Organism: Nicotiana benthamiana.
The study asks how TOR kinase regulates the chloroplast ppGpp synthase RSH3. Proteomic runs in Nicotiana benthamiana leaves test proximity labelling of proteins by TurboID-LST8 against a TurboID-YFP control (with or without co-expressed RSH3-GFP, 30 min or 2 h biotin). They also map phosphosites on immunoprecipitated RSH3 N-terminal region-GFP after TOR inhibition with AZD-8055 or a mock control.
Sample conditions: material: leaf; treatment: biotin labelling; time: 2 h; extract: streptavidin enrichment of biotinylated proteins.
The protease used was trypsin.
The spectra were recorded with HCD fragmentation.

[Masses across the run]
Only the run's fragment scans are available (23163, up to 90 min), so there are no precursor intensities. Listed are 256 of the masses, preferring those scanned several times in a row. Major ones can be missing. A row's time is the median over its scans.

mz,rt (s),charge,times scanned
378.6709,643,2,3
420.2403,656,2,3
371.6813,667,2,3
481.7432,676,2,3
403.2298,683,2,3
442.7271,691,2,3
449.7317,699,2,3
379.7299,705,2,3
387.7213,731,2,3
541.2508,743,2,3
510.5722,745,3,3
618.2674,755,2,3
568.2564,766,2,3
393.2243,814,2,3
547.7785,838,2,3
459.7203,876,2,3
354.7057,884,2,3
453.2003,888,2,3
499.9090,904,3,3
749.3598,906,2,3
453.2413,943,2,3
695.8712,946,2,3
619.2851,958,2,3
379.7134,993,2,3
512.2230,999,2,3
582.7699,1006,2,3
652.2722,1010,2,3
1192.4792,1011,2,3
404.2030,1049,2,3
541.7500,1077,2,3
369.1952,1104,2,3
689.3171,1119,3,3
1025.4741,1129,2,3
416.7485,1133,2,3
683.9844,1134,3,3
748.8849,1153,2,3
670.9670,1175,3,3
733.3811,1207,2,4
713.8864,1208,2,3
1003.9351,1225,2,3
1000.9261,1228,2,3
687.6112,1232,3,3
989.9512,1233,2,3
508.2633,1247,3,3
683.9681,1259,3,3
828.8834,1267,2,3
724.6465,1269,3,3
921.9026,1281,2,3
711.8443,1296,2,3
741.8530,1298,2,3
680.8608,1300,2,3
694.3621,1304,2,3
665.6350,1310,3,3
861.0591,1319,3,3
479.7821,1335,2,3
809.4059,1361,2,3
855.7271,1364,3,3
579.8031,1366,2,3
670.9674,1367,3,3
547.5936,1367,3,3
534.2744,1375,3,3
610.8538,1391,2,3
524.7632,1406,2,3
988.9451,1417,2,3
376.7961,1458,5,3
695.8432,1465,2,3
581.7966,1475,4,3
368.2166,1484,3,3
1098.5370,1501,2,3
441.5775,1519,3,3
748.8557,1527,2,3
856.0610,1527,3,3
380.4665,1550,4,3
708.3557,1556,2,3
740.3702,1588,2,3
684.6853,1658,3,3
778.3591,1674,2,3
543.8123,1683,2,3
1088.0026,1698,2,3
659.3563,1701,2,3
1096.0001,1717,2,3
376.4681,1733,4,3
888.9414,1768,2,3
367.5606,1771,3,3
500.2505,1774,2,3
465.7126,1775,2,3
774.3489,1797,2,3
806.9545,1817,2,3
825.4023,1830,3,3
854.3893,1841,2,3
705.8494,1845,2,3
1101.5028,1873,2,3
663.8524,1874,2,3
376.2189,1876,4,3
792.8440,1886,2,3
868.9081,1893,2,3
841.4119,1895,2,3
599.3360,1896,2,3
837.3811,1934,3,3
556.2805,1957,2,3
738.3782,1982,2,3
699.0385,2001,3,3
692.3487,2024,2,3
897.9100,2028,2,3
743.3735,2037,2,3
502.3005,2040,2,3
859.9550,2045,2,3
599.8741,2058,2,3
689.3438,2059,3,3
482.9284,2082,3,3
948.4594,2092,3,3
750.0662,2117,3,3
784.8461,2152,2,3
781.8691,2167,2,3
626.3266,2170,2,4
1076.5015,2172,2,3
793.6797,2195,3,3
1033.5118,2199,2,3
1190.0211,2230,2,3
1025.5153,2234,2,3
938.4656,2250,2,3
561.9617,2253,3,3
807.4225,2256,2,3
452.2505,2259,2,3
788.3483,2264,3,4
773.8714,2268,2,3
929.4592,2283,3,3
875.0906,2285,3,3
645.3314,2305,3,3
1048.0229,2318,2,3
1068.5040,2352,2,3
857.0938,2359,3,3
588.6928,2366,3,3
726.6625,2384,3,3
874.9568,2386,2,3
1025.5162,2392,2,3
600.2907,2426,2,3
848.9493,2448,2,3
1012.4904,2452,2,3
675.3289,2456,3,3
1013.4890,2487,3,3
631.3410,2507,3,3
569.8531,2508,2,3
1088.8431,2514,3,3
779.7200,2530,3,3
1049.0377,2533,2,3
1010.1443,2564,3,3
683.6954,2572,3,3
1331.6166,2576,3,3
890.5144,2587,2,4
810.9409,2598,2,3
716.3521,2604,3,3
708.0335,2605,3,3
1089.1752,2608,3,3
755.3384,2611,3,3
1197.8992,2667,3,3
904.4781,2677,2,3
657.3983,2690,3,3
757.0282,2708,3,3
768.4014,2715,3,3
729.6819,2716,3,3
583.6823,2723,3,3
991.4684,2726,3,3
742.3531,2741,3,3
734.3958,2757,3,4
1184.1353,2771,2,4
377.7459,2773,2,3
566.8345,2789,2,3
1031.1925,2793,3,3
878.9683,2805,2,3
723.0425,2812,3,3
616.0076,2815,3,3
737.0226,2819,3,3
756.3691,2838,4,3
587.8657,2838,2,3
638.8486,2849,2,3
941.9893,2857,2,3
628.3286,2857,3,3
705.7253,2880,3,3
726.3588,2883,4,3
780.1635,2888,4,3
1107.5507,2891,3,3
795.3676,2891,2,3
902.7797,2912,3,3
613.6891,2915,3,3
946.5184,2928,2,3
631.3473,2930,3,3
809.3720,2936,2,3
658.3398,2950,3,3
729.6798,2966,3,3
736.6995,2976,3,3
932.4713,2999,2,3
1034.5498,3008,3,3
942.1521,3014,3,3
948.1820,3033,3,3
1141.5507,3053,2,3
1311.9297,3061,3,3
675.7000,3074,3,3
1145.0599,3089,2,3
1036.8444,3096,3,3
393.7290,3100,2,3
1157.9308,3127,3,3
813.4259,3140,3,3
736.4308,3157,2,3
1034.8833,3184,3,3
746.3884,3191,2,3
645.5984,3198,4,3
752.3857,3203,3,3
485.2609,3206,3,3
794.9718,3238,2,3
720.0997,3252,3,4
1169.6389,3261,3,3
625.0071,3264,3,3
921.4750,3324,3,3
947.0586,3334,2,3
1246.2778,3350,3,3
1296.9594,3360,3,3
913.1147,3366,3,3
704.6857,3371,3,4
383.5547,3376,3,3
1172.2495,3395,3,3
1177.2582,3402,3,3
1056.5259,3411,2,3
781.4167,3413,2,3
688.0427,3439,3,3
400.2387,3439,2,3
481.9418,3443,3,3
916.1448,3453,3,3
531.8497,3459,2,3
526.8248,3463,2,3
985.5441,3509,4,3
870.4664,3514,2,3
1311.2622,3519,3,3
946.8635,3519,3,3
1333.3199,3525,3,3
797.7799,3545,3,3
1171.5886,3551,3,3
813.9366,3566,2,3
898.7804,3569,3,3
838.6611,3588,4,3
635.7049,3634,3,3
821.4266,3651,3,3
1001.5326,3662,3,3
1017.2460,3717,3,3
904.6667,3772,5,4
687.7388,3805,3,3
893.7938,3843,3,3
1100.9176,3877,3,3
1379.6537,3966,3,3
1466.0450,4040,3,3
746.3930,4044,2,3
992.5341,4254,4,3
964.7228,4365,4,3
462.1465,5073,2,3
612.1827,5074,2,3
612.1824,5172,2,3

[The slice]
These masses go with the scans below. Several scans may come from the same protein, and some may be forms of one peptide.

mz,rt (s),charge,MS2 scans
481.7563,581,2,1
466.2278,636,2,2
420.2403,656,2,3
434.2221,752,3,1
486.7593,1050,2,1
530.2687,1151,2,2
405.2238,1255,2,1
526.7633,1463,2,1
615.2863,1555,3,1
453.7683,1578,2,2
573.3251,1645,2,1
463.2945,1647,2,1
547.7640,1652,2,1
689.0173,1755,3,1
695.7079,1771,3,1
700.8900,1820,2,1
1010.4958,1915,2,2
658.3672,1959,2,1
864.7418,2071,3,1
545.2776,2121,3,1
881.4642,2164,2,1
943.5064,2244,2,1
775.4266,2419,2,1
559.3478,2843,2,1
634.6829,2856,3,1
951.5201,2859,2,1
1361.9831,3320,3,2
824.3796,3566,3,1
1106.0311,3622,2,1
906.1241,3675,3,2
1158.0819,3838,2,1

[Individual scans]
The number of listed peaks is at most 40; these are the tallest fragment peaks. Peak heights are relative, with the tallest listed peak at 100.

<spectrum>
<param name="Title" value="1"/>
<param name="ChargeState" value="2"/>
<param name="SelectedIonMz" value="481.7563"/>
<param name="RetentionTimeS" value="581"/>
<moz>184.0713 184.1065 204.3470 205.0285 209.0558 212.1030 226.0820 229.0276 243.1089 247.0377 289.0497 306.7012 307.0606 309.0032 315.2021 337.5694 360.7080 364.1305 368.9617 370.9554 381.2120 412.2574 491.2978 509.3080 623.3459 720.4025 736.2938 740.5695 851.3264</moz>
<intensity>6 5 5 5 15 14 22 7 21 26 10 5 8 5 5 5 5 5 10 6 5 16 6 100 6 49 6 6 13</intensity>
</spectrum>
Matches: {"NQPNPPPAK": "99%"}
From: Heme-binding protein 2 (LOC104226016, A0A1U7W877, Nicotiana sylvestris)
Fragment matches:
184.1065 → internal-PN-CO
212.1030 → internal-PN
226.0820 → b2-NH3
243.1089 → b2
315.2021 → y3
360.7080 → y7++
412.2574 → y4
509.3080 → y5
623.3459 → y6
720.4025 → y7

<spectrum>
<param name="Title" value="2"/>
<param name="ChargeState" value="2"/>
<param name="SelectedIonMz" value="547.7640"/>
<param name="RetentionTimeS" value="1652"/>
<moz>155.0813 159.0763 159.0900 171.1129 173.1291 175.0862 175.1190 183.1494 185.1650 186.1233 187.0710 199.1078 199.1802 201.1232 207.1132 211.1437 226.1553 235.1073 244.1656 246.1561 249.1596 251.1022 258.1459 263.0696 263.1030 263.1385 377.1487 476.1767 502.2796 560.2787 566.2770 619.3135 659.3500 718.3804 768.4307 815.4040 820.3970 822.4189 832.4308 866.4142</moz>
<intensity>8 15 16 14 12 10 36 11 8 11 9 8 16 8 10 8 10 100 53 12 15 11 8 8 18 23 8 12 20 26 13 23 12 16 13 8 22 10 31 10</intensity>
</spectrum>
Matches: {"DFNVDM[Oxidation]IPK": "99%"}
From: Guanosine nucleotide diphosphate dissociation inhibitor (LOC104210726, A0A1U7UZ28, Nicotiana sylvestris)
Fragment matches:
226.1553 → y2-H2O
235.1073 → a2
244.1656 → y2
263.1030 → b2
377.1487 → b3
619.3135 → y5
718.3804 → y6
768.4307 → y7-CH4SO
815.4040 → y7-NH3
832.4308 → y7

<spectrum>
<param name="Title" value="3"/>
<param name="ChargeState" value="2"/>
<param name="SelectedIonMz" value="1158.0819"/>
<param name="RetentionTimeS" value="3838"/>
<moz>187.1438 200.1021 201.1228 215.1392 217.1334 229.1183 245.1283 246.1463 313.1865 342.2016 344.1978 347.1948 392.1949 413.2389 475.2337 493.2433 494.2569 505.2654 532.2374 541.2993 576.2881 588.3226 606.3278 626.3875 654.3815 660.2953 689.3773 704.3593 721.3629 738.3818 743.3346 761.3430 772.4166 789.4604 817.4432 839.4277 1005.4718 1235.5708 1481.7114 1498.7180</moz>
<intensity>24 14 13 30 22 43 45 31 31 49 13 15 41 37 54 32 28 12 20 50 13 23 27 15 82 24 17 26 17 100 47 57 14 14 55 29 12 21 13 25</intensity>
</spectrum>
Matches: {"DLLAQLYPSFAEGATPFFTLN": "99%"}
From: Photosystem I P700 chlorophyll a apoprotein A1 (psaA, Q3C1H8, Nicotiana sylvestris)
Fragment matches:
187.1438 → internal-TL-CO
200.1021 → internal-AQ
201.1228 → a2
215.1392 → internal-TL
217.1334 → internal-PF-CO
229.1183 → b2
245.1283 → internal-PF
246.1463 → y2
313.1865 → internal-LAQ
342.2016 → b3
347.1948 → y3
392.1949 → internal-PFF
413.2389 → b4
493.2433 → internal-TPFF
494.2569 → y4
532.2374 → internal-PSFAE
541.2993 → b5
606.3278 → internal-PFFTL
626.3875 → a6
654.3815 → b6
738.3818 → y6
817.4432 → b7
839.4277 → y7
1498.7180 → y14

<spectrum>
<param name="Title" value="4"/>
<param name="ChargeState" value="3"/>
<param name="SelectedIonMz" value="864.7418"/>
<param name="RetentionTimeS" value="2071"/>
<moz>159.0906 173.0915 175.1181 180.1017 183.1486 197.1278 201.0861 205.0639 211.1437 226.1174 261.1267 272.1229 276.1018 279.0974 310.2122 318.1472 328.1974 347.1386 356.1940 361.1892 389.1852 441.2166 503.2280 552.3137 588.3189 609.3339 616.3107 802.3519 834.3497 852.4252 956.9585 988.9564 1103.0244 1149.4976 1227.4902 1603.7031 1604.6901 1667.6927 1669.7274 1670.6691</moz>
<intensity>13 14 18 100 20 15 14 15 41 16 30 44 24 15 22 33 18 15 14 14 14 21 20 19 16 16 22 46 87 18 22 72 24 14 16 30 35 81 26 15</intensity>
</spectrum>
Matches: {"IM[Oxidation]GAAGVPLVPGYHGDEQDIDFM[Oxidation]K": "90%"}
From: Methylcrotonoyl-CoA carboxylase subunit alpha, mitochondrial isoform X1 (LOC107796067, A0A1S4ACE0, Nicotiana tabacum)
Fragment matches:
197.1278 → b2-CH4SO
261.1267 → b2
276.1018 → internal-M[Oxidation]GA
310.2122 → internal-VPL
318.1472 → b3
347.1386 → internal-M[Oxidation]GAA
361.1892 → a4
389.1852 → b4
441.2166 → y3
552.3137 → b7-CH4SO
588.3189 → a7
616.3107 → b7
802.3519 → y14-CH4SO++
834.3497 → y14++
956.9585 → y17-CH4SO++
988.9564 → y17++
1149.4976 → y10-CH4SO
1603.7031 → y14-CH4SO
1667.6927 → y14

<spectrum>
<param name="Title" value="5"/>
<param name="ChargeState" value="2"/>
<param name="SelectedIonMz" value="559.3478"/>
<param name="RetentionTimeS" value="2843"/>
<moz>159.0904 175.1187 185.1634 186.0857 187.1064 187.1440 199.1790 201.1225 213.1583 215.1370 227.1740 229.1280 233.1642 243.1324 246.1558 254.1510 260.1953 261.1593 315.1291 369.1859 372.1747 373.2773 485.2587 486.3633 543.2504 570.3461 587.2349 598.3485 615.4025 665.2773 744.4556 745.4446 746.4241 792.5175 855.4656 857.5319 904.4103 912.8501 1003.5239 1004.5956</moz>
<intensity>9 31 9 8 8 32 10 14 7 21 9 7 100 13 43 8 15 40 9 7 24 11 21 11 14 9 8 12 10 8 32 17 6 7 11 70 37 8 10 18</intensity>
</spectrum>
Matches: {"LFLEELLLK": "99%"}
From: Dynamin-like protein ARC5 isoform X1 (LOC104246994, A0A1U7YPQ9, Nicotiana sylvestris)
Fragment matches:
199.1790 → internal-LL-CO
215.1370 → internal-LE-CO
227.1740 → internal-LL
233.1642 → a2
243.1324 → internal-LE
260.1953 → y2
261.1593 → b2
372.1747 → internal-LEE
373.2773 → y3
485.2587 → internal-LEEL
486.3633 → y4
615.4025 → y5
744.4556 → y6
857.5319 → y7
1004.5956 → y8

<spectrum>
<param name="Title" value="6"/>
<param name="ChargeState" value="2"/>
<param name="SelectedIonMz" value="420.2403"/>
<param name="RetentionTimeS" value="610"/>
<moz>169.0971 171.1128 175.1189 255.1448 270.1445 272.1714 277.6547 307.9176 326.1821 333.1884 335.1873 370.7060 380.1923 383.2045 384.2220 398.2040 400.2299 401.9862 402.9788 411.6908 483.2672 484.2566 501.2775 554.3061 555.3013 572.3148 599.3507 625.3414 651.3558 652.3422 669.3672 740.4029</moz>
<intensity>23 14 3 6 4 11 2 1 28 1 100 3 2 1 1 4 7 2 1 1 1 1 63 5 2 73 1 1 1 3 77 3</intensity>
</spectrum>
Matches: {"VAPATQPR": "99%"}
From: Photosystem I P700 chlorophyll a apoprotein A1 (psaA, Q3C1H8, Nicotiana sylvestris)
Fragment matches:
169.0971 → internal-AP
171.1128 → b2
175.1189 → y1
255.1448 → y2-NH3
270.1445 → internal-PAT
272.1714 → y2
277.6547 → y5-H2O++
326.1821 → y6-H2O++
335.1873 → y6++
370.7060 → y7++
383.2045 → y3-NH3
398.2040 → internal-PATQ
400.2299 → y3
483.2672 → y4-H2O
501.2775 → y4
554.3061 → y5-H2O
572.3148 → y5
651.3558 → y6-H2O
652.3422 → y6-NH3
669.3672 → y6
740.4029 → y7

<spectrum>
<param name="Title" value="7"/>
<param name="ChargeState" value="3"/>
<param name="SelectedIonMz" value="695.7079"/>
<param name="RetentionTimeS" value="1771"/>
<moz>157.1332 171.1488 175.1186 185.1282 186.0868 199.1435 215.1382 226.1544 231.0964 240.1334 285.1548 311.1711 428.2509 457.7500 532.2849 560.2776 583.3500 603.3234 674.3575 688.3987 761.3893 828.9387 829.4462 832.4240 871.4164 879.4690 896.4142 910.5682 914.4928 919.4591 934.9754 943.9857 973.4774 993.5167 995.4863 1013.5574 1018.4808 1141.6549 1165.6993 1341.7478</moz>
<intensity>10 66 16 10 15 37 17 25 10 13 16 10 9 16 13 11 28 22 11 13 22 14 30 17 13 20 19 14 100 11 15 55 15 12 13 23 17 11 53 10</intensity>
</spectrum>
Matches: {"VVETSEVAEKVPELEIASR": "99%"}
From: Uncharacterized abhydrolase domain-containing protein DDB_G0269086-like (LOC104248825, A0A1U7YW82, Nicotiana sylvestris)
Fragment matches:
171.1488 → a2
175.1186 → y1
199.1435 → b2
231.0964 → internal-ET
428.2509 → internal-VAEK
457.7500 → y8++
688.3987 → y6
828.9387 → y15++
879.4690 → y16++
914.4928 → y8
934.9754 → y17-H2O++
943.9857 → y17++
993.5167 → y18++
1013.5574 → y9
1141.6549 → y10
1341.7478 → y12
Probably mixed in: ALAGDKDEAFFSASAAAQASR, charge 3, m/z 695.34; its peaks: b2 185.1282, y5 532.2849, y6 603.3234, y7 674.3575, y8 761.3893, y9 832.4240, b9 871.4164, y10 919.4591, b10 1018.4808

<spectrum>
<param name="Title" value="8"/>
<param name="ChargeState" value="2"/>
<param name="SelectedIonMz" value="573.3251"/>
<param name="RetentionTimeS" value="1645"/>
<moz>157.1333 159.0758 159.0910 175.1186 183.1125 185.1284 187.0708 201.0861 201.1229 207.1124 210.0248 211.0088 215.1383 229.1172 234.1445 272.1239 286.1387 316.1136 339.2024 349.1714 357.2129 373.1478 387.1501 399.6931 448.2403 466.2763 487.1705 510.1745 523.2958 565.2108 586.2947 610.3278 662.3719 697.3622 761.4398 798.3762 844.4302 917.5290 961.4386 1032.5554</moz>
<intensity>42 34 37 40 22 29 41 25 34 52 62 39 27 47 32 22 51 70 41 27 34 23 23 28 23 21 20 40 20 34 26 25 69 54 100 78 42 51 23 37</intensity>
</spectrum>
Matches: {"LDGVVTLVDSK": "99%"}
From: COBW domain-containing protein 1-like (LOC104239816, A0A1U7XPN0, Nicotiana sylvestris)
Fragment matches:
201.1229 → a2
229.1172 → b2
234.1445 → y2
272.1239 → internal-DGV
286.1387 → b3
349.1714 → y3
357.2129 → internal-GVVT
448.2403 → y4
662.3719 → y6
761.4398 → y7
917.5290 → y9
1032.5554 → y10
Probably mixed in: VGFFSSGPPPR, charge 2, m/z 574.30; its peaks: y1 175.1186, y4 466.2763, y5 523.2958, y6 610.3278, y7 697.3622, y8 844.4302

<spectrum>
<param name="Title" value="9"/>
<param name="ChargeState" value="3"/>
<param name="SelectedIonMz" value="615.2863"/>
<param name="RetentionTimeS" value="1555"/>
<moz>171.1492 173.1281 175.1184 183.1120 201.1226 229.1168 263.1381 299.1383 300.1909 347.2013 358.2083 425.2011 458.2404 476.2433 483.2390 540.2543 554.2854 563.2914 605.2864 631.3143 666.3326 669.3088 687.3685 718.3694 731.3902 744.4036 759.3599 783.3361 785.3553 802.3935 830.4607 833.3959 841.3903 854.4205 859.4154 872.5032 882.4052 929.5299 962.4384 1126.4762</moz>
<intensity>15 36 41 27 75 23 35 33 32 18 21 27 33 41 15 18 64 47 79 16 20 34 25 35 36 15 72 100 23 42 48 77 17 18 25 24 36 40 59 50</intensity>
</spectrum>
Matches: {"RYYGENVEDIEEATR": "99%"}
From: Isoflavone 2'-hydroxylase-like (LOC104242824, A0A1U7YBQ6, Nicotiana sylvestris)
Fragment matches:
175.1184 → y1
201.1226 → internal-VE-CO
229.1168 → internal-VE
347.2013 → y3
476.2433 → y4
540.2543 → b4
605.2864 → y5
718.3694 → y6
783.3361 → b6
833.3959 → y7
882.4052 → b7
962.4384 → y8
1126.4762 → b9

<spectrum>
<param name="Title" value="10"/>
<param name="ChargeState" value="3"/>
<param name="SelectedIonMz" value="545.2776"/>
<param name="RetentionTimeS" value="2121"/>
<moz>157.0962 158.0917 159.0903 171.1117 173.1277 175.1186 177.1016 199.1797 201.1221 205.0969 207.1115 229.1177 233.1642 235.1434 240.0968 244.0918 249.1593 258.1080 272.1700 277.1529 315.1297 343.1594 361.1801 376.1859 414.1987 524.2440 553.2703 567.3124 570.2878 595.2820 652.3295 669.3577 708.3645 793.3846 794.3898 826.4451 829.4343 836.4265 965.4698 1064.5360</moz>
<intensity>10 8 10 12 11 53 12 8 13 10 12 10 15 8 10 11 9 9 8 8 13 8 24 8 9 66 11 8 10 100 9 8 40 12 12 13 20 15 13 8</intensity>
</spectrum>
Matches: {"GVVNEAVEQIAYADR": "99%"}
From: COBW domain-containing protein 1-like (LOC104239816, A0A1U7XPN0, Nicotiana sylvestris)
Fragment matches:
157.0962 → b2
158.0917 → y1-NH3
171.1117 → internal-AV
175.1186 → y1
201.1221 → internal-VE-CO
229.1177 → internal-VE
240.0968 → internal-EQ-H2O
244.0918 → internal-NE
258.1080 → internal-EQ
315.1297 → internal-NEA
343.1594 → internal-VNE
361.1801 → y3
414.1987 → internal-VNEA
524.2440 → y4
570.2878 → b6
595.2820 → y5
652.3295 → b7-NH3
669.3577 → b7
708.3645 → y6
836.4265 → y7
965.4698 → y8
1064.5360 → y9

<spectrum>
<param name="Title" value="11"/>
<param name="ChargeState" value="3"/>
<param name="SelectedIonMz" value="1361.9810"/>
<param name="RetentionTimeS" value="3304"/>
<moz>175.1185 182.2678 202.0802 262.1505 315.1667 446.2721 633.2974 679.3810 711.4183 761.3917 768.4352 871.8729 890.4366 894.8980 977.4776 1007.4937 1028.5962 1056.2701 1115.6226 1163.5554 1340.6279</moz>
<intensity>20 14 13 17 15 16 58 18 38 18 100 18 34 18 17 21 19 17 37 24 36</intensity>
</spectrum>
Matches: {"SGSQAIHPGYGFLSESADFAQLC[Carbamidomethyl]EDEGLSFIGPPASAIR with an M+2 precursor": "55%"}
From: Methylcrotonoyl-CoA carboxylase subunit alpha, mitochondrial isoform X1 (LOC107796067, A0A1S4ACE0, Nicotiana tabacum), if the peptide is right
Fragment matches:
175.1185 → y1
446.2721 → y4
711.4183 → y7
768.4352 → y8
1028.5962 → y10
1115.6226 → y11
1340.6279 → y25++

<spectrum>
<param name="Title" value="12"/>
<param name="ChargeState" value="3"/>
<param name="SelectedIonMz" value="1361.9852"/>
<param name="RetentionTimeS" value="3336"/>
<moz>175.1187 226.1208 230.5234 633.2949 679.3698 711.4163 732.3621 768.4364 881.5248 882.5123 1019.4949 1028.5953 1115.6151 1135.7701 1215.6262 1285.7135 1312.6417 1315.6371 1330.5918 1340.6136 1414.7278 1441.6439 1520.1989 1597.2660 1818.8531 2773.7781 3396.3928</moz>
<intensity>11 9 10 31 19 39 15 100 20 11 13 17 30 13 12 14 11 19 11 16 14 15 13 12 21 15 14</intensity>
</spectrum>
Matches: {"SGSQAIHPGYGFLSESADFAQLC[Carbamidomethyl]EDEGLSFIGPPASAIR with an M+2 precursor": "90%"}
From: Methylcrotonoyl-CoA carboxylase subunit alpha, mitochondrial isoform X1 (LOC107796067, A0A1S4ACE0, Nicotiana tabacum)
Fragment matches:
175.1187 → y1
711.4163 → y7
768.4364 → y8
881.5248 → y9
1028.5953 → y10
1115.6151 → y11
1285.7135 → y13
1315.6371 → b13
1340.6136 → y25++
1818.8531 → y17

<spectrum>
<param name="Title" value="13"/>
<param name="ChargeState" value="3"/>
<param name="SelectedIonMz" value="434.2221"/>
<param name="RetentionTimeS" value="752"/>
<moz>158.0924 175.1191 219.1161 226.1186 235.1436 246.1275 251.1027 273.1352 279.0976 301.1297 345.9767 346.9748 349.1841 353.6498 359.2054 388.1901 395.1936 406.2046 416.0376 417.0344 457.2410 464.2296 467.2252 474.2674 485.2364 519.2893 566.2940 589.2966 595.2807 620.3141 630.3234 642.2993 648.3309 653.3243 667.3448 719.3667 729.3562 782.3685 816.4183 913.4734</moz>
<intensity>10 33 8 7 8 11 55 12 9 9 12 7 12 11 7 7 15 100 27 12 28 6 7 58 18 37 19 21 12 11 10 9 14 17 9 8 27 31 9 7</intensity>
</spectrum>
Matches: {"GSDKPPAELGSSR": "99%"}
From: Guanosine nucleotide diphosphate dissociation inhibitor (LOC104210726, A0A1U7UZ28, Nicotiana sylvestris)
Fragment matches:
158.0924 → y1-NH3
175.1191 → y1
349.1841 → y3
395.1936 → internal-PPAE
406.2046 → y4
457.2410 → y9++
467.2252 → b5-H2O
485.2364 → b5
519.2893 → y5
630.3234 → y6-H2O
648.3309 → y6
653.3243 → b7
719.3667 → y7
782.3685 → b8
816.4183 → y8
913.4734 → y9

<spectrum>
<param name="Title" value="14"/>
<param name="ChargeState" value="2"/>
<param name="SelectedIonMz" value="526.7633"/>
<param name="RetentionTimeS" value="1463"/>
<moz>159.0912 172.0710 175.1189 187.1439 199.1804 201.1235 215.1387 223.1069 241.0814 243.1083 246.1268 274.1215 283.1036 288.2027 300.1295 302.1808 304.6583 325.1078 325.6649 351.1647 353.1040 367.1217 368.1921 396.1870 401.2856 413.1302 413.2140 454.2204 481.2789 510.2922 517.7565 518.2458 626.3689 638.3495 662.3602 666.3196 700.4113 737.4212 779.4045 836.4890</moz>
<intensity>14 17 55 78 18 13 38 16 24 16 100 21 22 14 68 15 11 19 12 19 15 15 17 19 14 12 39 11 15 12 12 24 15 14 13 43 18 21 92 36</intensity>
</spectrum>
Matches: {"C[Carbamidomethyl]IINETFR": "90%"}
From: Isoflavone 2'-hydroxylase-like (LOC104242824, A0A1U7YBQ6, Nicotiana sylvestris)
Fragment matches:
175.1189 → y1
246.1268 → a2
274.1215 → b2
517.7565 → precursor-H2O++
518.2458 → precursor-NH3++
666.3196 → y5
779.4045 → y6
Probably mixed in: TLVVQYSIK, charge 2, m/z 525.81; its peaks: b2 215.1387, y4 510.2922, y5 638.3495, y6 737.4212, y7 836.4890

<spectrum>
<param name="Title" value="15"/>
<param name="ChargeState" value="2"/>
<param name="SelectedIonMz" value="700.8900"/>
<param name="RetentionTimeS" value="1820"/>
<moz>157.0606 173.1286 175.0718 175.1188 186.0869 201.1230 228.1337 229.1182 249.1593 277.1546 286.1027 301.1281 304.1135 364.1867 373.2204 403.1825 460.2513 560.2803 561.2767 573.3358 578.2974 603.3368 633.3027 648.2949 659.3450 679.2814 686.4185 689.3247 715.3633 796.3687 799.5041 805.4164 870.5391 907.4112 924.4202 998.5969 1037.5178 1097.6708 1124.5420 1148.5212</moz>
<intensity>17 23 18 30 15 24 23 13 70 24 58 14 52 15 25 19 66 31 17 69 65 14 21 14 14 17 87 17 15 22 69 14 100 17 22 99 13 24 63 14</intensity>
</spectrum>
Matches: {"SSEVQALILSPTR": "99%"}
From: RNA helicase (LOC104214871, A0A1U7VDB3, Nicotiana sylvestris)
Fragment matches:
157.0606 → b2-H2O
173.1286 → internal-LS-CO
175.0718 → b2
175.1188 → y1
201.1230 → internal-LS
228.1337 → internal-VQ
229.1182 → internal-EV
286.1027 → b3-H2O
304.1135 → b3
373.2204 → y3
403.1825 → b4
460.2513 → y4
573.3358 → y5
686.4185 → y6
715.3633 → b7
799.5041 → y7
870.5391 → y8
998.5969 → y9
1097.6708 → y10

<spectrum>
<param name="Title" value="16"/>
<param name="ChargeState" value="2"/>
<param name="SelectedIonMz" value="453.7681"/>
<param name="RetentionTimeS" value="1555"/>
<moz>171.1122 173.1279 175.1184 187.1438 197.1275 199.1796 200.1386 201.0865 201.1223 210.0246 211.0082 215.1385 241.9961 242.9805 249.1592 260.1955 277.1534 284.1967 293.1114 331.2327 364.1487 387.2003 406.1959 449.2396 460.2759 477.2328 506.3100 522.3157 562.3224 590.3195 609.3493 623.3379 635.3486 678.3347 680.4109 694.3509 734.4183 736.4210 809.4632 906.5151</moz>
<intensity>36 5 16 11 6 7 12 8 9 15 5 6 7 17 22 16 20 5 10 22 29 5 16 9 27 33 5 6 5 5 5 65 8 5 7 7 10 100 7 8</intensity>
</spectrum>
Matches: {"GILYEAIK": "99%"}
From: Thylakoid lumenal 29 kDa protein, chloroplastic (LOC104249444, A0A1U7YJA5, Nicotiana sylvestris)
Fragment matches:
171.1122 → b2
201.0865 → internal-EA
249.1592 → internal-LY-CO
260.1955 → y2
277.1534 → internal-LY
284.1967 → b3
293.1114 → internal-YE
331.2327 → y3
364.1487 → internal-YEA
406.1959 → internal-LYE
460.2759 → y4
477.2328 → internal-LYEA
623.3379 → y5
736.4210 → y6

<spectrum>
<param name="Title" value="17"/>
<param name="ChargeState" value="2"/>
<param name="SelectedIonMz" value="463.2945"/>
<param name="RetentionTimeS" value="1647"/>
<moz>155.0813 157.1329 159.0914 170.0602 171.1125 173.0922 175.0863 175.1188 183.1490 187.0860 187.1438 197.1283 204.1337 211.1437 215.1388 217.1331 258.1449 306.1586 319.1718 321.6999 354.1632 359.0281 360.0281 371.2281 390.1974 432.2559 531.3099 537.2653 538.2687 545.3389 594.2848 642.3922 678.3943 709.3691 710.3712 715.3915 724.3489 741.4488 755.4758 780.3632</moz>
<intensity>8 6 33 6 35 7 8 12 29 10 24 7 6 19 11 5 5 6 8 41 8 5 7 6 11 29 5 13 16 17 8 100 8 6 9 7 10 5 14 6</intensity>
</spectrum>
Matches: {"AVLPIISGR": "99%"}
From: RNA helicase (LOC104214871, A0A1U7VDB3, Nicotiana sylvestris)
Fragment matches:
171.1125 → b2
175.1188 → y1
183.1490 → internal-LP-CO
211.1437 → internal-LP
258.1449 → internal-ISG
319.1718 → y3
321.6999 → y6++
371.2281 → internal-IISG
432.2559 → y4
545.3389 → y5
642.3922 → y6
755.4758 → y7

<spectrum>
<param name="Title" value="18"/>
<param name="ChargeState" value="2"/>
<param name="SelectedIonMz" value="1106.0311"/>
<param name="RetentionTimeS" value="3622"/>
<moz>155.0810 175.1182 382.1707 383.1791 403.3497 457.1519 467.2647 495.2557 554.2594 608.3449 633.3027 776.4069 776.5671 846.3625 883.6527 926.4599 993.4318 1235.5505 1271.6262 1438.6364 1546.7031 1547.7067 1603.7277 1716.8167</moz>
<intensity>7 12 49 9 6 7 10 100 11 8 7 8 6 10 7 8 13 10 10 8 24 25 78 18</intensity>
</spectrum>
Matches: {"[Gln->pyro-Glu]-QGVNLLGPVDEIFYETYDR": "99%"}
From: Guanosine nucleotide diphosphate dissociation inhibitor (LOC104210726, A0A1U7UZ28, Nicotiana sylvestris)
Fragment matches:
155.0810 → internal-GP
175.1182 → y1
382.1707 → b4
467.2647 → a5
495.2557 → b5
554.2594 → y4
608.3449 → b6
846.3625 → y6
993.4318 → y7
1235.5505 → y9
1546.7031 → y12
1547.7067 → y12 iso1
1603.7277 → y13
1716.8167 → y14

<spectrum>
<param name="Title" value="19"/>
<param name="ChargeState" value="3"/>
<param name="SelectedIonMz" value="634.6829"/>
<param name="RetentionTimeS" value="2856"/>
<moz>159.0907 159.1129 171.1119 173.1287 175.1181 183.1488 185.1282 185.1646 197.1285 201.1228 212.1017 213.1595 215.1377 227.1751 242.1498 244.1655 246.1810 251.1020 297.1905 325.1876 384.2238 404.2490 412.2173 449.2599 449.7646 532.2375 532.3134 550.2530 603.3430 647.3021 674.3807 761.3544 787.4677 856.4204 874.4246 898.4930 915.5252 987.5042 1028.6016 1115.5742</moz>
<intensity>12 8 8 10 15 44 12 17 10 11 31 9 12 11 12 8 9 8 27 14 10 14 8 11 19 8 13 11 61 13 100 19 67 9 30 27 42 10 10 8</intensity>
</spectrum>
Matches: {"GGPISYADLIQLAAQSAVK": "99%"}
From: Thylakoid lumenal 29 kDa protein, chloroplastic (LOC104249444, A0A1U7YJA5, Nicotiana sylvestris)
Fragment matches:
159.1129 → y3++
171.1119 → internal-AV
173.1287 → internal-IS-CO
185.1282 → internal-LA
201.1228 → internal-IS
212.1017 → b3
227.1751 → internal-LI
242.1498 → internal-IQ
246.1810 → y2
251.1020 → internal-SY
297.1905 → a4
325.1876 → b4
384.2238 → a5
404.2490 → y4
412.2173 → b5
449.2599 → y9-H2O++
532.3134 → y5
603.3430 → y6
647.3021 → internal-PISYAD
674.3807 → y7
761.3544 → b8
787.4677 → y8
856.4204 → b9-H2O
874.4246 → b9
898.4930 → y9-NH3
915.5252 → y9
987.5042 → b10
1028.6016 → y10
1115.5742 → b11

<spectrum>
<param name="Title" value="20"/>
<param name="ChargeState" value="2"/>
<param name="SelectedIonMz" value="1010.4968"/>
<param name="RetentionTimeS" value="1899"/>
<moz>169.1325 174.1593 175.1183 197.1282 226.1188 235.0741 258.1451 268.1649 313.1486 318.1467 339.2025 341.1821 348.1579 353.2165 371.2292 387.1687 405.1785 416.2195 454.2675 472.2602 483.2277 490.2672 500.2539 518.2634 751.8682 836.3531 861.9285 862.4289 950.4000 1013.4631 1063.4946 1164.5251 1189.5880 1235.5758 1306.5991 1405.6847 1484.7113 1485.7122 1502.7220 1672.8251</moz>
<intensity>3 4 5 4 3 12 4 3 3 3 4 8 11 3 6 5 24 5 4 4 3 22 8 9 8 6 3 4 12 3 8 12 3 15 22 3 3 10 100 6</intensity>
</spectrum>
Matches: {"M[Oxidation]SLGLPVAATINC[Carbamidomethyl]ADNTGAK": "99%"}
From: Large ribosomal subunit protein uL14 (RPL23, Q07760, Nicotiana tabacum)
Fragment matches:
169.1325 → internal-PV-CO
197.1282 → internal-PV
235.0741 → b2
258.1451 → y3-NH3
268.1649 → internal-GLP
339.2025 → internal-PVAA
341.1821 → b4-CH4SO
348.1579 → b3
371.2292 → internal-SLGL
387.1687 → b4-H2O
405.1785 → b4
454.2675 → b5-CH4SO
490.2672 → y5
500.2539 → b5-H2O
518.2634 → b5
751.8682 → y15++
836.3531 → y8
950.4000 → y9
1063.4946 → y10
1164.5251 → y11
1235.5758 → y12
1306.5991 → y13
1405.6847 → y14
1484.7113 → y15-H2O
1485.7122 → y15-NH3
1502.7220 → y15
1672.8251 → y17

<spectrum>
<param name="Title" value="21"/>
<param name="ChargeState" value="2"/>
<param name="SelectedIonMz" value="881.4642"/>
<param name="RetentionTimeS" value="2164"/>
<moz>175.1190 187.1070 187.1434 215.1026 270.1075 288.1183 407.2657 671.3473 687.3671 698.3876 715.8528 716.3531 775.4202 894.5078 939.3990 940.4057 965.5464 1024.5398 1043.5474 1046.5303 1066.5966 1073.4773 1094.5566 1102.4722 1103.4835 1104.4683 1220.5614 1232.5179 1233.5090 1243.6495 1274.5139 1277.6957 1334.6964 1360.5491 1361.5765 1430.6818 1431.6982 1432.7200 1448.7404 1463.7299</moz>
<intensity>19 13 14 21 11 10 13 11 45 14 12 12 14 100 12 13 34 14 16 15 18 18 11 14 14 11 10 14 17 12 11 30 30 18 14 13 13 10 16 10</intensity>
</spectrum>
Matches: {"VDVNGPNTAPVYQFLK": "99%"}
From: Glutathione peroxidase (LOC104248571, A0A1U7YGB8, Nicotiana sylvestris)
Fragment matches:
187.1070 → a2
215.1026 → b2
407.2657 → y3
698.3876 → y5
894.5078 → y7
965.5464 → y8
1046.5303 → b11-H2O
1066.5966 → y9
1277.6957 → y11

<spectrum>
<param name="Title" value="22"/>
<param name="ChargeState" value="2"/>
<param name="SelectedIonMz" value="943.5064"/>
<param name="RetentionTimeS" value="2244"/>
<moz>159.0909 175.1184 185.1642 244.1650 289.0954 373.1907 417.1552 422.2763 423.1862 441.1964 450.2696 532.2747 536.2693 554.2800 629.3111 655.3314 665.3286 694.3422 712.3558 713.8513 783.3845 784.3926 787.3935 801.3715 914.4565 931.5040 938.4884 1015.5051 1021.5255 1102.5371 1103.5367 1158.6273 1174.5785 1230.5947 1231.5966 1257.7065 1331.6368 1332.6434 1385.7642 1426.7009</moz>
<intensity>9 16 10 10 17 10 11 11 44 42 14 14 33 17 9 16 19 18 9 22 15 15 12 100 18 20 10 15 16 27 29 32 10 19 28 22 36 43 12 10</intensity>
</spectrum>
Matches: {"IVC[Carbamidomethyl]QQVNINSLEEVIK": "90%"}
From: Eukaryotic translation initiation factor 3 subunit A (TIF3A1, Q40554, Nicotiana tabacum)
Fragment matches:
185.1642 → a2
373.1907 → b3
629.3111 → b5
931.5040 → y8
938.4884 → b8-NH3
1158.6273 → y10
1257.7065 → y11
1385.7642 → y12

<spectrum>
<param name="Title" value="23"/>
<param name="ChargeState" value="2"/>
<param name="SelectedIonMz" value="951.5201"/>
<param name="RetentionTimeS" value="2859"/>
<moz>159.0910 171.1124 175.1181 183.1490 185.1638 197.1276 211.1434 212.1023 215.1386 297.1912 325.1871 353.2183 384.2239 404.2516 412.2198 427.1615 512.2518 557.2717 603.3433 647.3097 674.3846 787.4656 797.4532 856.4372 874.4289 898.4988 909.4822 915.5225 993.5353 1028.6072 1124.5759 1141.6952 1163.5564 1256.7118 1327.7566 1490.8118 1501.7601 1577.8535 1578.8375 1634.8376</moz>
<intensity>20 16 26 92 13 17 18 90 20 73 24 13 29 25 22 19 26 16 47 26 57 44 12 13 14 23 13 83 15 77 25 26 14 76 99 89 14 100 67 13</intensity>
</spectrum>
Same neutral mass as scan 19, at another charge and at about the same time. Recurring here: that scan's b5, b9, y4, y6, y7, y8, y9 and y10.
Matches: {"GGPISYADLIQLAAQSAVK": "99%"}
From: Thylakoid lumenal 29 kDa protein, chloroplastic (LOC104249444, A0A1U7YJA5, Nicotiana sylvestris)
Fragment matches:
171.1124 → internal-AV
183.1490 → internal-PI-CO
211.1434 → internal-PI
212.1023 → b3
297.1912 → a4
325.1871 → b4
384.2239 → a5
404.2516 → y4
412.2198 → b5
557.2717 → b6-H2O
603.3433 → y6
674.3846 → y7
787.4656 → y8
874.4289 → b9
898.4988 → y9-NH3
915.5225 → y9
1028.6072 → y10
1141.6952 → y11
1256.7118 → y12
1327.7566 → y13
1490.8118 → y14
1577.8535 → y15

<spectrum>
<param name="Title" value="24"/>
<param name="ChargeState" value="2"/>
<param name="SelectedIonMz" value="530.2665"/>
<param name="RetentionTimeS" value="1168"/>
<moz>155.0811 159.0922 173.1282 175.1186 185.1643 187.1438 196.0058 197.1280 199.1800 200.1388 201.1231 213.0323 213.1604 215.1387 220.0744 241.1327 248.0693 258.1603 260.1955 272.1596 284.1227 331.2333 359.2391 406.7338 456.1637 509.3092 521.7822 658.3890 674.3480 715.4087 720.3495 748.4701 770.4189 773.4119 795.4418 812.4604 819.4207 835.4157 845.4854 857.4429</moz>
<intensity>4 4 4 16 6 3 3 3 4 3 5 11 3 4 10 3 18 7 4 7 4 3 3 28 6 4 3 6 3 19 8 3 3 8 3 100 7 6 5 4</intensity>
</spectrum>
Matches: {"SC[Carbamidomethyl]PGEGLAIR": "99%"}
From: a variant or close relative of Isoflavone 2'-hydroxylase-like (LOC104242824, A0A1U7YBQ6, Nicotiana sylvestris)
Fragment matches:
155.0811 → internal-PG
175.1186 → y1
220.0744 → a2
248.0693 → b2
284.1227 → internal-PGE
359.2391 → y3
406.7338 → y8++
658.3890 → y6
715.4087 → y7
795.4418 → y8-NH3
812.4604 → y8

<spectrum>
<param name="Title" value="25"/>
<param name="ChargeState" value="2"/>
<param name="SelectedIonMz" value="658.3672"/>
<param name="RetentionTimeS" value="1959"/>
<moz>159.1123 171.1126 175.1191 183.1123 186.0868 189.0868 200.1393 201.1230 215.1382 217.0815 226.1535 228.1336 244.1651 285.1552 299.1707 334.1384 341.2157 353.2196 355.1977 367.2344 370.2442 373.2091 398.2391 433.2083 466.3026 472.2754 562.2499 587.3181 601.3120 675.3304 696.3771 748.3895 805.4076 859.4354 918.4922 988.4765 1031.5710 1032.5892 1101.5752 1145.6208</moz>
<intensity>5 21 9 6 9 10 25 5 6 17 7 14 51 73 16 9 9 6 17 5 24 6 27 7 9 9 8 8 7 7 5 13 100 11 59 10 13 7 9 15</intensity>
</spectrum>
Matches: {"VANLIGFEVEPK": "99%"}
From: Eukaryotic translation initiation factor 3 subunit A (TIF3A1, Q40554, Nicotiana tabacum)
Fragment matches:
171.1126 → b2
186.0868 → internal-AN
200.1393 → internal-NL-CO
226.1535 → y2-H2O
228.1336 → internal-NL
244.1651 → y2
285.1552 → b3
299.1707 → internal-ANL
334.1384 → internal-GFE
341.2157 → internal-NLI
355.1977 → y3-H2O
370.2442 → a4
373.2091 → y3
398.2391 → b4
433.2083 → internal-GFEV
472.2754 → y4
601.3120 → y5
748.3895 → y6
805.4076 → y7
918.4922 → y8
1031.5710 → y9
1145.6208 → y10

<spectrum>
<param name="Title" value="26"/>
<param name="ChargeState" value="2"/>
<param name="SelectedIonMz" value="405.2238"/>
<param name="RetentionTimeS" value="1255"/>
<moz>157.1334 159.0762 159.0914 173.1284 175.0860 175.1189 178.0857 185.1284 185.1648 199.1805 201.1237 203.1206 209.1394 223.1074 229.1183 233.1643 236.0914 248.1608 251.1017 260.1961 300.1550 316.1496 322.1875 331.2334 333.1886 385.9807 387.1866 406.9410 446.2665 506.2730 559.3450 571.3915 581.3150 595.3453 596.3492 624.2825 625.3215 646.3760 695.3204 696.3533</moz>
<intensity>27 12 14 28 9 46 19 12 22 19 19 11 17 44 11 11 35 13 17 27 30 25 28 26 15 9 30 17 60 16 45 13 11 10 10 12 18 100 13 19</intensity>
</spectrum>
Matches: {"YSIDALK": "95%"}
From: Carboxypeptidase (LOC104236950, A0A1U7XS46, Nicotiana sylvestris)
Fragment matches:
223.1074 → a2
251.1017 → b2
260.1961 → y2
300.1550 → internal-IDA
316.1496 → internal-SID
331.2334 → y3
387.1866 → internal-SIDA
559.3450 → y5
646.3760 → y6

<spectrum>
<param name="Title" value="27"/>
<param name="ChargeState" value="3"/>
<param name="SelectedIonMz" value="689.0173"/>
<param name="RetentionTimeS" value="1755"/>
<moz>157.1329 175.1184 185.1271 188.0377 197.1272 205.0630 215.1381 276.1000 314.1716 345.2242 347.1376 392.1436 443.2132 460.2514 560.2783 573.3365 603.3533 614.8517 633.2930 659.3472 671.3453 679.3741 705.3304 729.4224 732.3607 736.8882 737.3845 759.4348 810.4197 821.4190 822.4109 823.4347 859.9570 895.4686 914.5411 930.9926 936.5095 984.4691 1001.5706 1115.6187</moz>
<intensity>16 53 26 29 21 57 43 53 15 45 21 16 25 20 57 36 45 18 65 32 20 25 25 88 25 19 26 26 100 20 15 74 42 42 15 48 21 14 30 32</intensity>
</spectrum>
Matches: {"GM[Oxidation]AAVFDEINSGKPVTSGLR": "99%"}
From: Adenylyl cyclase-associated protein (LOC104250073, A0A1U7Z1Z6, Nicotiana sylvestris)
Fragment matches:
175.1184 → y1
197.1272 → internal-PV
205.0630 → b2
276.1000 → b3
345.2242 → y3
347.1376 → b4
392.1436 → internal-FDE
614.8517 → y12++
679.3741 → y13++
729.4224 → y7
736.8882 → y14++
737.3845 → y14++ iso1
810.4197 → y15++
859.9570 → y16++
895.4686 → y17++
914.5411 → y9
930.9926 → y18++
1001.5706 → y10
1115.6187 → y11
Probably mixed in: LAEEIGYPVM[Oxidation]IK, charge 2, m/z 689.87; its peaks: b2 185.1271, b3 314.1716, b4 443.2132, y5 603.3533, y7 823.4347

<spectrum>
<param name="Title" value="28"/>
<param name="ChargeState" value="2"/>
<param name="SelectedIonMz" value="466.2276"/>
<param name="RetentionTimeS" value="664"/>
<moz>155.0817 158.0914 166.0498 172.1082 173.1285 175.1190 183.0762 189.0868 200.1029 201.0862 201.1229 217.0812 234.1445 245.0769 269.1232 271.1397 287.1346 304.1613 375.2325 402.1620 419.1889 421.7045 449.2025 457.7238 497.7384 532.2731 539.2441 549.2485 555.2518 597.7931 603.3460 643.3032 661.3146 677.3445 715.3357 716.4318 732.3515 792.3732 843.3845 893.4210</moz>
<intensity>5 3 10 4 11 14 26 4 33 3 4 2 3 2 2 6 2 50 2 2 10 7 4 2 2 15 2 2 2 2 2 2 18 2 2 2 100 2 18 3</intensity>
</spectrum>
Matches: {"AQAEIDER": "99%"}
From: Isoflavone 2'-hydroxylase-like (LOC104242824, A0A1U7YBQ6, Nicotiana sylvestris)
Fragment matches:
158.0914 → y1-NH3
172.1082 → a2
175.1190 → y1
183.0762 → b2-NH3
200.1029 → b2
201.0862 → internal-AE
217.0812 → internal-DE-CO
245.0769 → internal-DE
271.1397 → b3
287.1346 → y2-NH3
304.1613 → y2
402.1620 → y3-NH3
419.1889 → y3
421.7045 → y7-H2O++
532.2731 → y4
643.3032 → y5-H2O
661.3146 → y5
732.3515 → y6
843.3845 → y7-NH3
Probably mixed in: VTSITTDKGEESK, charge 3, m/z 465.57; its peaks: b2 201.1229, y2 234.1445, y5 549.2485, y6 677.3445, y7 792.3732, y8 893.4210

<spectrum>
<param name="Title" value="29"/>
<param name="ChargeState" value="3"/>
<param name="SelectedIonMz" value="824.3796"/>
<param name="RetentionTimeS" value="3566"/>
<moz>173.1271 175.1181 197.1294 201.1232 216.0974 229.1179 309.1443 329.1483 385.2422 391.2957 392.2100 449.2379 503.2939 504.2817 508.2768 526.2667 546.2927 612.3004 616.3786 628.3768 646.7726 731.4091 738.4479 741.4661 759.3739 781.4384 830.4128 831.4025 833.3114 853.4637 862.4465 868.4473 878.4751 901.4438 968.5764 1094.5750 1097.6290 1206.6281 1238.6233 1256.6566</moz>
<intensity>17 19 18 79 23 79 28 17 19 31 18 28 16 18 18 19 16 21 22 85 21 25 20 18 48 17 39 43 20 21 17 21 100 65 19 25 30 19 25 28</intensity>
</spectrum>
Matches: {"EDLESAFEDDLDNVFDITNLR with an M+1 precursor": "90%"}
From: Dynamin-like protein ARC5 isoform X1 (LOC104246994, A0A1U7YPQ9, Nicotiana sylvestris)
Fragment matches:
175.1181 → y1
329.1483 → internal-DNV
503.2939 → y4
546.2927 → y9++
616.3786 → y5
731.4091 → y6
831.4025 → y14-NH3++
878.4751 → y7
1206.6281 → y10

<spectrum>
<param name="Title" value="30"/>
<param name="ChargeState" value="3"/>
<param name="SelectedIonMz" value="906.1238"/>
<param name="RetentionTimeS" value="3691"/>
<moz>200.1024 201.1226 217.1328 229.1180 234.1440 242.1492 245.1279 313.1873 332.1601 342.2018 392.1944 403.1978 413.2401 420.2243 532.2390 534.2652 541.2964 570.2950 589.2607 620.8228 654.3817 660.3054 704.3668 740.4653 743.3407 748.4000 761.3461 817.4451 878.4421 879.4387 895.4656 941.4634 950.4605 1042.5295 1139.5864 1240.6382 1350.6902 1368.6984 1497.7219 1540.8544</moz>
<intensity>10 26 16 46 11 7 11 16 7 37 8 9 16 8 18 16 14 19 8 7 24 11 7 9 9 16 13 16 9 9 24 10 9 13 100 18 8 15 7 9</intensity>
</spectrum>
Relative to scan 3, the neutral mass is about 401.20 Da heavier. Recurring here: scan 3's b2, b3, b4, b5, b6 and b7. Moved by the same mass: scan 3's y3 to 748.4000 (y6 here), y4 to 895.4656 (y7 here), y6 to 1139.5864 (y9 here), y7 to 1240.6382 (y10 here).
Matches: {"DLLAQLYPSFAEGATPFFTLNWSK": "99%"}
From: Photosystem I P700 chlorophyll a apoprotein A1 (psaA, Q3C1H8, Nicotiana sylvestris)
Fragment matches:
200.1024 → internal-AQ
201.1226 → a2
217.1328 → internal-PF-CO
229.1180 → b2
234.1440 → y2
242.1492 → internal-QL
245.1279 → internal-PF
313.1873 → internal-LAQ
332.1601 → internal-PSF
342.2018 → b3
392.1944 → internal-PFF
403.1978 → y3-NH3
413.2401 → b4
420.2243 → y3
532.2390 → internal-PSFAE
534.2652 → y4
541.2964 → b5
570.2950 → y9++
589.2607 → internal-PSFAEG
620.8228 → y10++
654.3817 → b6
748.4000 → y6
817.4451 → b7
878.4421 → y7-NH3
879.4387 → y7-NH3 iso1
895.4656 → y7
941.4634 → y17-H2O++
950.4605 → y17++
1042.5295 → y8
1139.5864 → y9
1240.6382 → y10
1350.6902 → y12-H2O
1368.6984 → y12
1497.7219 → y13

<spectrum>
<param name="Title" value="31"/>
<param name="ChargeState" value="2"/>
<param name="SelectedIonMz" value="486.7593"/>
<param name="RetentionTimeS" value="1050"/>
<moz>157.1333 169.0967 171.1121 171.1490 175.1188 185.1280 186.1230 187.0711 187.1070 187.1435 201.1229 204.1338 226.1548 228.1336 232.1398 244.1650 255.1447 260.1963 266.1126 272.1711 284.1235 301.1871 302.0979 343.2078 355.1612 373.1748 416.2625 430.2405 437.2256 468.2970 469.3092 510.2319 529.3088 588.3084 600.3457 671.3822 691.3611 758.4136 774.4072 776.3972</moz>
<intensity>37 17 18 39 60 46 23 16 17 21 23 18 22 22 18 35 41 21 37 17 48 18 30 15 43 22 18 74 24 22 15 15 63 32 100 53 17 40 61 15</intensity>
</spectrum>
Matches: {"DVGTKEAPR": "75%"}
From: Uncharacterized protein LOC104216165 (LOC104216165, A0A1U7VQ46, Nicotiana sylvestris), if the peptide is right
Fragment matches:
175.1188 → y1
187.1070 → a2
255.1447 → y2-NH3
272.1711 → y2
343.2078 → y3
355.1612 → b4-H2O
373.1748 → b4
600.3457 → y5
758.4136 → y7

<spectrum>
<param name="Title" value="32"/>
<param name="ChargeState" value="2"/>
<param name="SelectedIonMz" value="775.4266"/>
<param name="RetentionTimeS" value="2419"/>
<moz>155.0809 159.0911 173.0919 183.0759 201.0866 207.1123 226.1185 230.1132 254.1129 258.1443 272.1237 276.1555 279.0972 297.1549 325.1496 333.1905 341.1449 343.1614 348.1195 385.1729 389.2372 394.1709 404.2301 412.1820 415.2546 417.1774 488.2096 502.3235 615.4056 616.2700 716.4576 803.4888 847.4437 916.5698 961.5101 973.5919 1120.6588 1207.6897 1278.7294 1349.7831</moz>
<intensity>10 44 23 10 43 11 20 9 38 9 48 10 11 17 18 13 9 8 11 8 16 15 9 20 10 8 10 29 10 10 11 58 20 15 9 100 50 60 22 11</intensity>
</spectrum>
Matches: {"EAAASFGISTILLEK": "99%"}
From: Methylcrotonoyl-CoA carboxylase subunit alpha, mitochondrial isoform X1 (LOC107796067, A0A1S4ACE0, Nicotiana tabacum)
Fragment matches:
173.0919 → a2
183.0759 → b2-H2O
201.0866 → b2
230.1132 → internal-AAS
254.1129 → b3-H2O
258.1443 → y2-H2O
272.1237 → b3
276.1555 → y2
325.1496 → b4-H2O
343.1614 → b4
389.2372 → y3
412.1820 → b5-H2O
415.2546 → internal-ISTI
502.3235 → y4
615.4056 → y5
616.2700 → b7-H2O
716.4576 → y6
803.4888 → y7
916.5698 → y8
973.5919 → y9
1120.6588 → y10
1207.6897 → y11
1278.7294 → y12

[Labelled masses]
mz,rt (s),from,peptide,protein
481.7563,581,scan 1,NQPNPPPAK,Heme-binding protein 2 (A0A1U7W877)
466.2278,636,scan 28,AQAEIDER,Isoflavone 2'-hydroxylase-like (A0A1U7YBQ6)
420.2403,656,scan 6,VAPATQPR,psaA
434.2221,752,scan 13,GSDKPPAELGSSR,Guanosine nucleotide diphosphate dissociation inhibitor (A0A1U7UZ28)
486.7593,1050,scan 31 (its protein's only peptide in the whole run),DVGTKEAPR (uncertain),"Uncharacterized protein LOC104216165 (A0A1U7VQ46), if the peptide is right (rests on one peptide)"
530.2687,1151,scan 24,SC[Carbamidomethyl]PGEGLAIR,a variant or close relative of Isoflavone 2'-hydroxylase-like (A0A1U7YBQ6)
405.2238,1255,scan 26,YSIDALK,Carboxypeptidase (A0A1U7XS46)
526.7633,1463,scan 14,C[Carbamidomethyl]IINETFR,Isoflavone 2'-hydroxylase-like (A0A1U7YBQ6)
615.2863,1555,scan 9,RYYGENVEDIEEATR,Isoflavone 2'-hydroxylase-like (A0A1U7YBQ6)
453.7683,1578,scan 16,GILYEAIK,"Thylakoid lumenal 29 kDa protein, chloroplastic (A0A1U7YJA5)"
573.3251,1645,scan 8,LDGVVTLVDSK,COBW domain-containing protein 1-like (A0A1U7XPN0)
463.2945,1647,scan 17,AVLPIISGR,RNA helicase (A0A1U7VDB3)
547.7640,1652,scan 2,DFNVDM[Oxidation]IPK,Guanosine nucleotide diphosphate dissociation inhibitor (A0A1U7UZ28)
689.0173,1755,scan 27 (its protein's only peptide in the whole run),GM[Oxidation]AAVFDEINSGKPVTSGLR,Adenylyl cyclase-associated protein (A0A1U7Z1Z6) (rests on one peptide)
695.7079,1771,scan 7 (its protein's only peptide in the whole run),VVETSEVAEKVPELEIASR,Uncharacterized abhydrolase domain-containing protein DDB_G0269086-like (A0A1U7YW82) (rests on one peptide)
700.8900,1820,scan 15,SSEVQALILSPTR,RNA helicase (A0A1U7VDB3)
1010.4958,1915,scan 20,M[Oxidation]SLGLPVAATINC[Carbamidomethyl]ADNTGAK,RPL23
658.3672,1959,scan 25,VANLIGFEVEPK,TIF3A1
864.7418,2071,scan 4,IM[Oxidation]GAAGVPLVPGYHGDEQDIDFM[Oxidation]K,"Methylcrotonoyl-CoA carboxylase subunit alpha, mitochondrial isoform X1 (A0A1S4ACE0)"
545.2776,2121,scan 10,GVVNEAVEQIAYADR,COBW domain-containing protein 1-like (A0A1U7XPN0)
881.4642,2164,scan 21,VDVNGPNTAPVYQFLK,Glutathione peroxidase (A0A1U7YGB8)
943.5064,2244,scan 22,IVC[Carbamidomethyl]QQVNINSLEEVIK,TIF3A1
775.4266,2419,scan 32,EAAASFGISTILLEK,"Methylcrotonoyl-CoA carboxylase subunit alpha, mitochondrial isoform X1 (A0A1S4ACE0)"
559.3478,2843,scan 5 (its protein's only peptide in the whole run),LFLEELLLK,Dynamin-like protein ARC5 isoform X1 (A0A1U7YPQ9) (rests on one peptide)
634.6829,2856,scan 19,GGPISYADLIQLAAQSAVK,"Thylakoid lumenal 29 kDa protein, chloroplastic (A0A1U7YJA5)"
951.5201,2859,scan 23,GGPISYADLIQLAAQSAVK,"Thylakoid lumenal 29 kDa protein, chloroplastic (A0A1U7YJA5)"
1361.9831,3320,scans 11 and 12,SGSQAIHPGYGFLSESADFAQLC[Carbamidomethyl]EDEGLSFIGPPASAIR with an M+2 precursor,"Methylcrotonoyl-CoA carboxylase subunit alpha, mitochondrial isoform X1 (A0A1S4ACE0)"
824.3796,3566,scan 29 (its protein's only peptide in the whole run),EDLESAFEDDLDNVFDITNLR with an M+1 precursor,Dynamin-like protein ARC5 isoform X1 (A0A1U7YPQ9) (rests on one peptide)
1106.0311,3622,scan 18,[Gln->pyro-Glu]-QGVNLLGPVDEIFYETYDR,Guanosine nucleotide diphosphate dissociation inhibitor (A0A1U7UZ28)
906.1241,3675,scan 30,DLLAQLYPSFAEGATPFFTLNWSK,psaA
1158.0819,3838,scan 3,DLLAQLYPSFAEGATPFFTLN,psaA

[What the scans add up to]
- Scans 2, 13 and 18: 3 peptides of Guanosine nucleotide diphosphate dissociation inhibitor (LOC104210726, A0A1U7UZ28, Nicotiana sylvestris). These scans cover residues 57-78 and 369-387 of its 444 residues.
- Scans 3, 6 and 30: 3 peptides of Photosystem I P700 chlorophyll a apoprotein A1 (psaA, Q3C1H8, Nicotiana sylvestris). These scans cover residues 245-268 and 708-715 of its 750 residues.
- Scans 4, 12 and 32: 3 peptides of Methylcrotonoyl-CoA carboxylase subunit alpha, mitochondrial isoform X1 (LOC107796067, A0A1S4ACE0, Nicotiana tabacum). These scans cover residues 110-148, 159-182 and 224-238 of its 734 residues. Scan 11 may belong here too.
- Scans 5 and 29: 2 peptides of Dynamin-like protein ARC5 isoform X1 (LOC104246994, A0A1U7YPQ9, Nicotiana sylvestris). These scans cover residues 325-333 and 713-733 of its 773 residues.
- Scans 8 and 10: 2 peptides of COBW domain-containing protein 1-like (LOC104239816, A0A1U7XPN0, Nicotiana sylvestris). These scans cover residues 216-226 and 239-253 of its 457 residues.
- Scans 9, 14, 24 and 28: 4 peptides of Isoflavone 2'-hydroxylase-like (LOC104242824, A0A1U7YBQ6, Nicotiana sylvestris) or of its close relatives.
- Scans 15 and 17: 2 peptides of RNA helicase (LOC104214871, A0A1U7VDB3, Nicotiana sylvestris). These scans cover residues 66-74 and 102-114 of its 409 residues.
- Scans 16, 19 and 23: 2 peptides of Thylakoid lumenal 29 kDa protein, chloroplastic (LOC104249444, A0A1U7YJA5, Nicotiana sylvestris). These scans cover residues 97-104 and 171-189 of its 346 residues.
- Scans 22 and 25: 2 peptides of Eukaryotic translation initiation factor 3 subunit A (TIF3A1, Q40554, Nicotiana tabacum). These scans cover residues 75-90 and 354-365 of its 958 residues.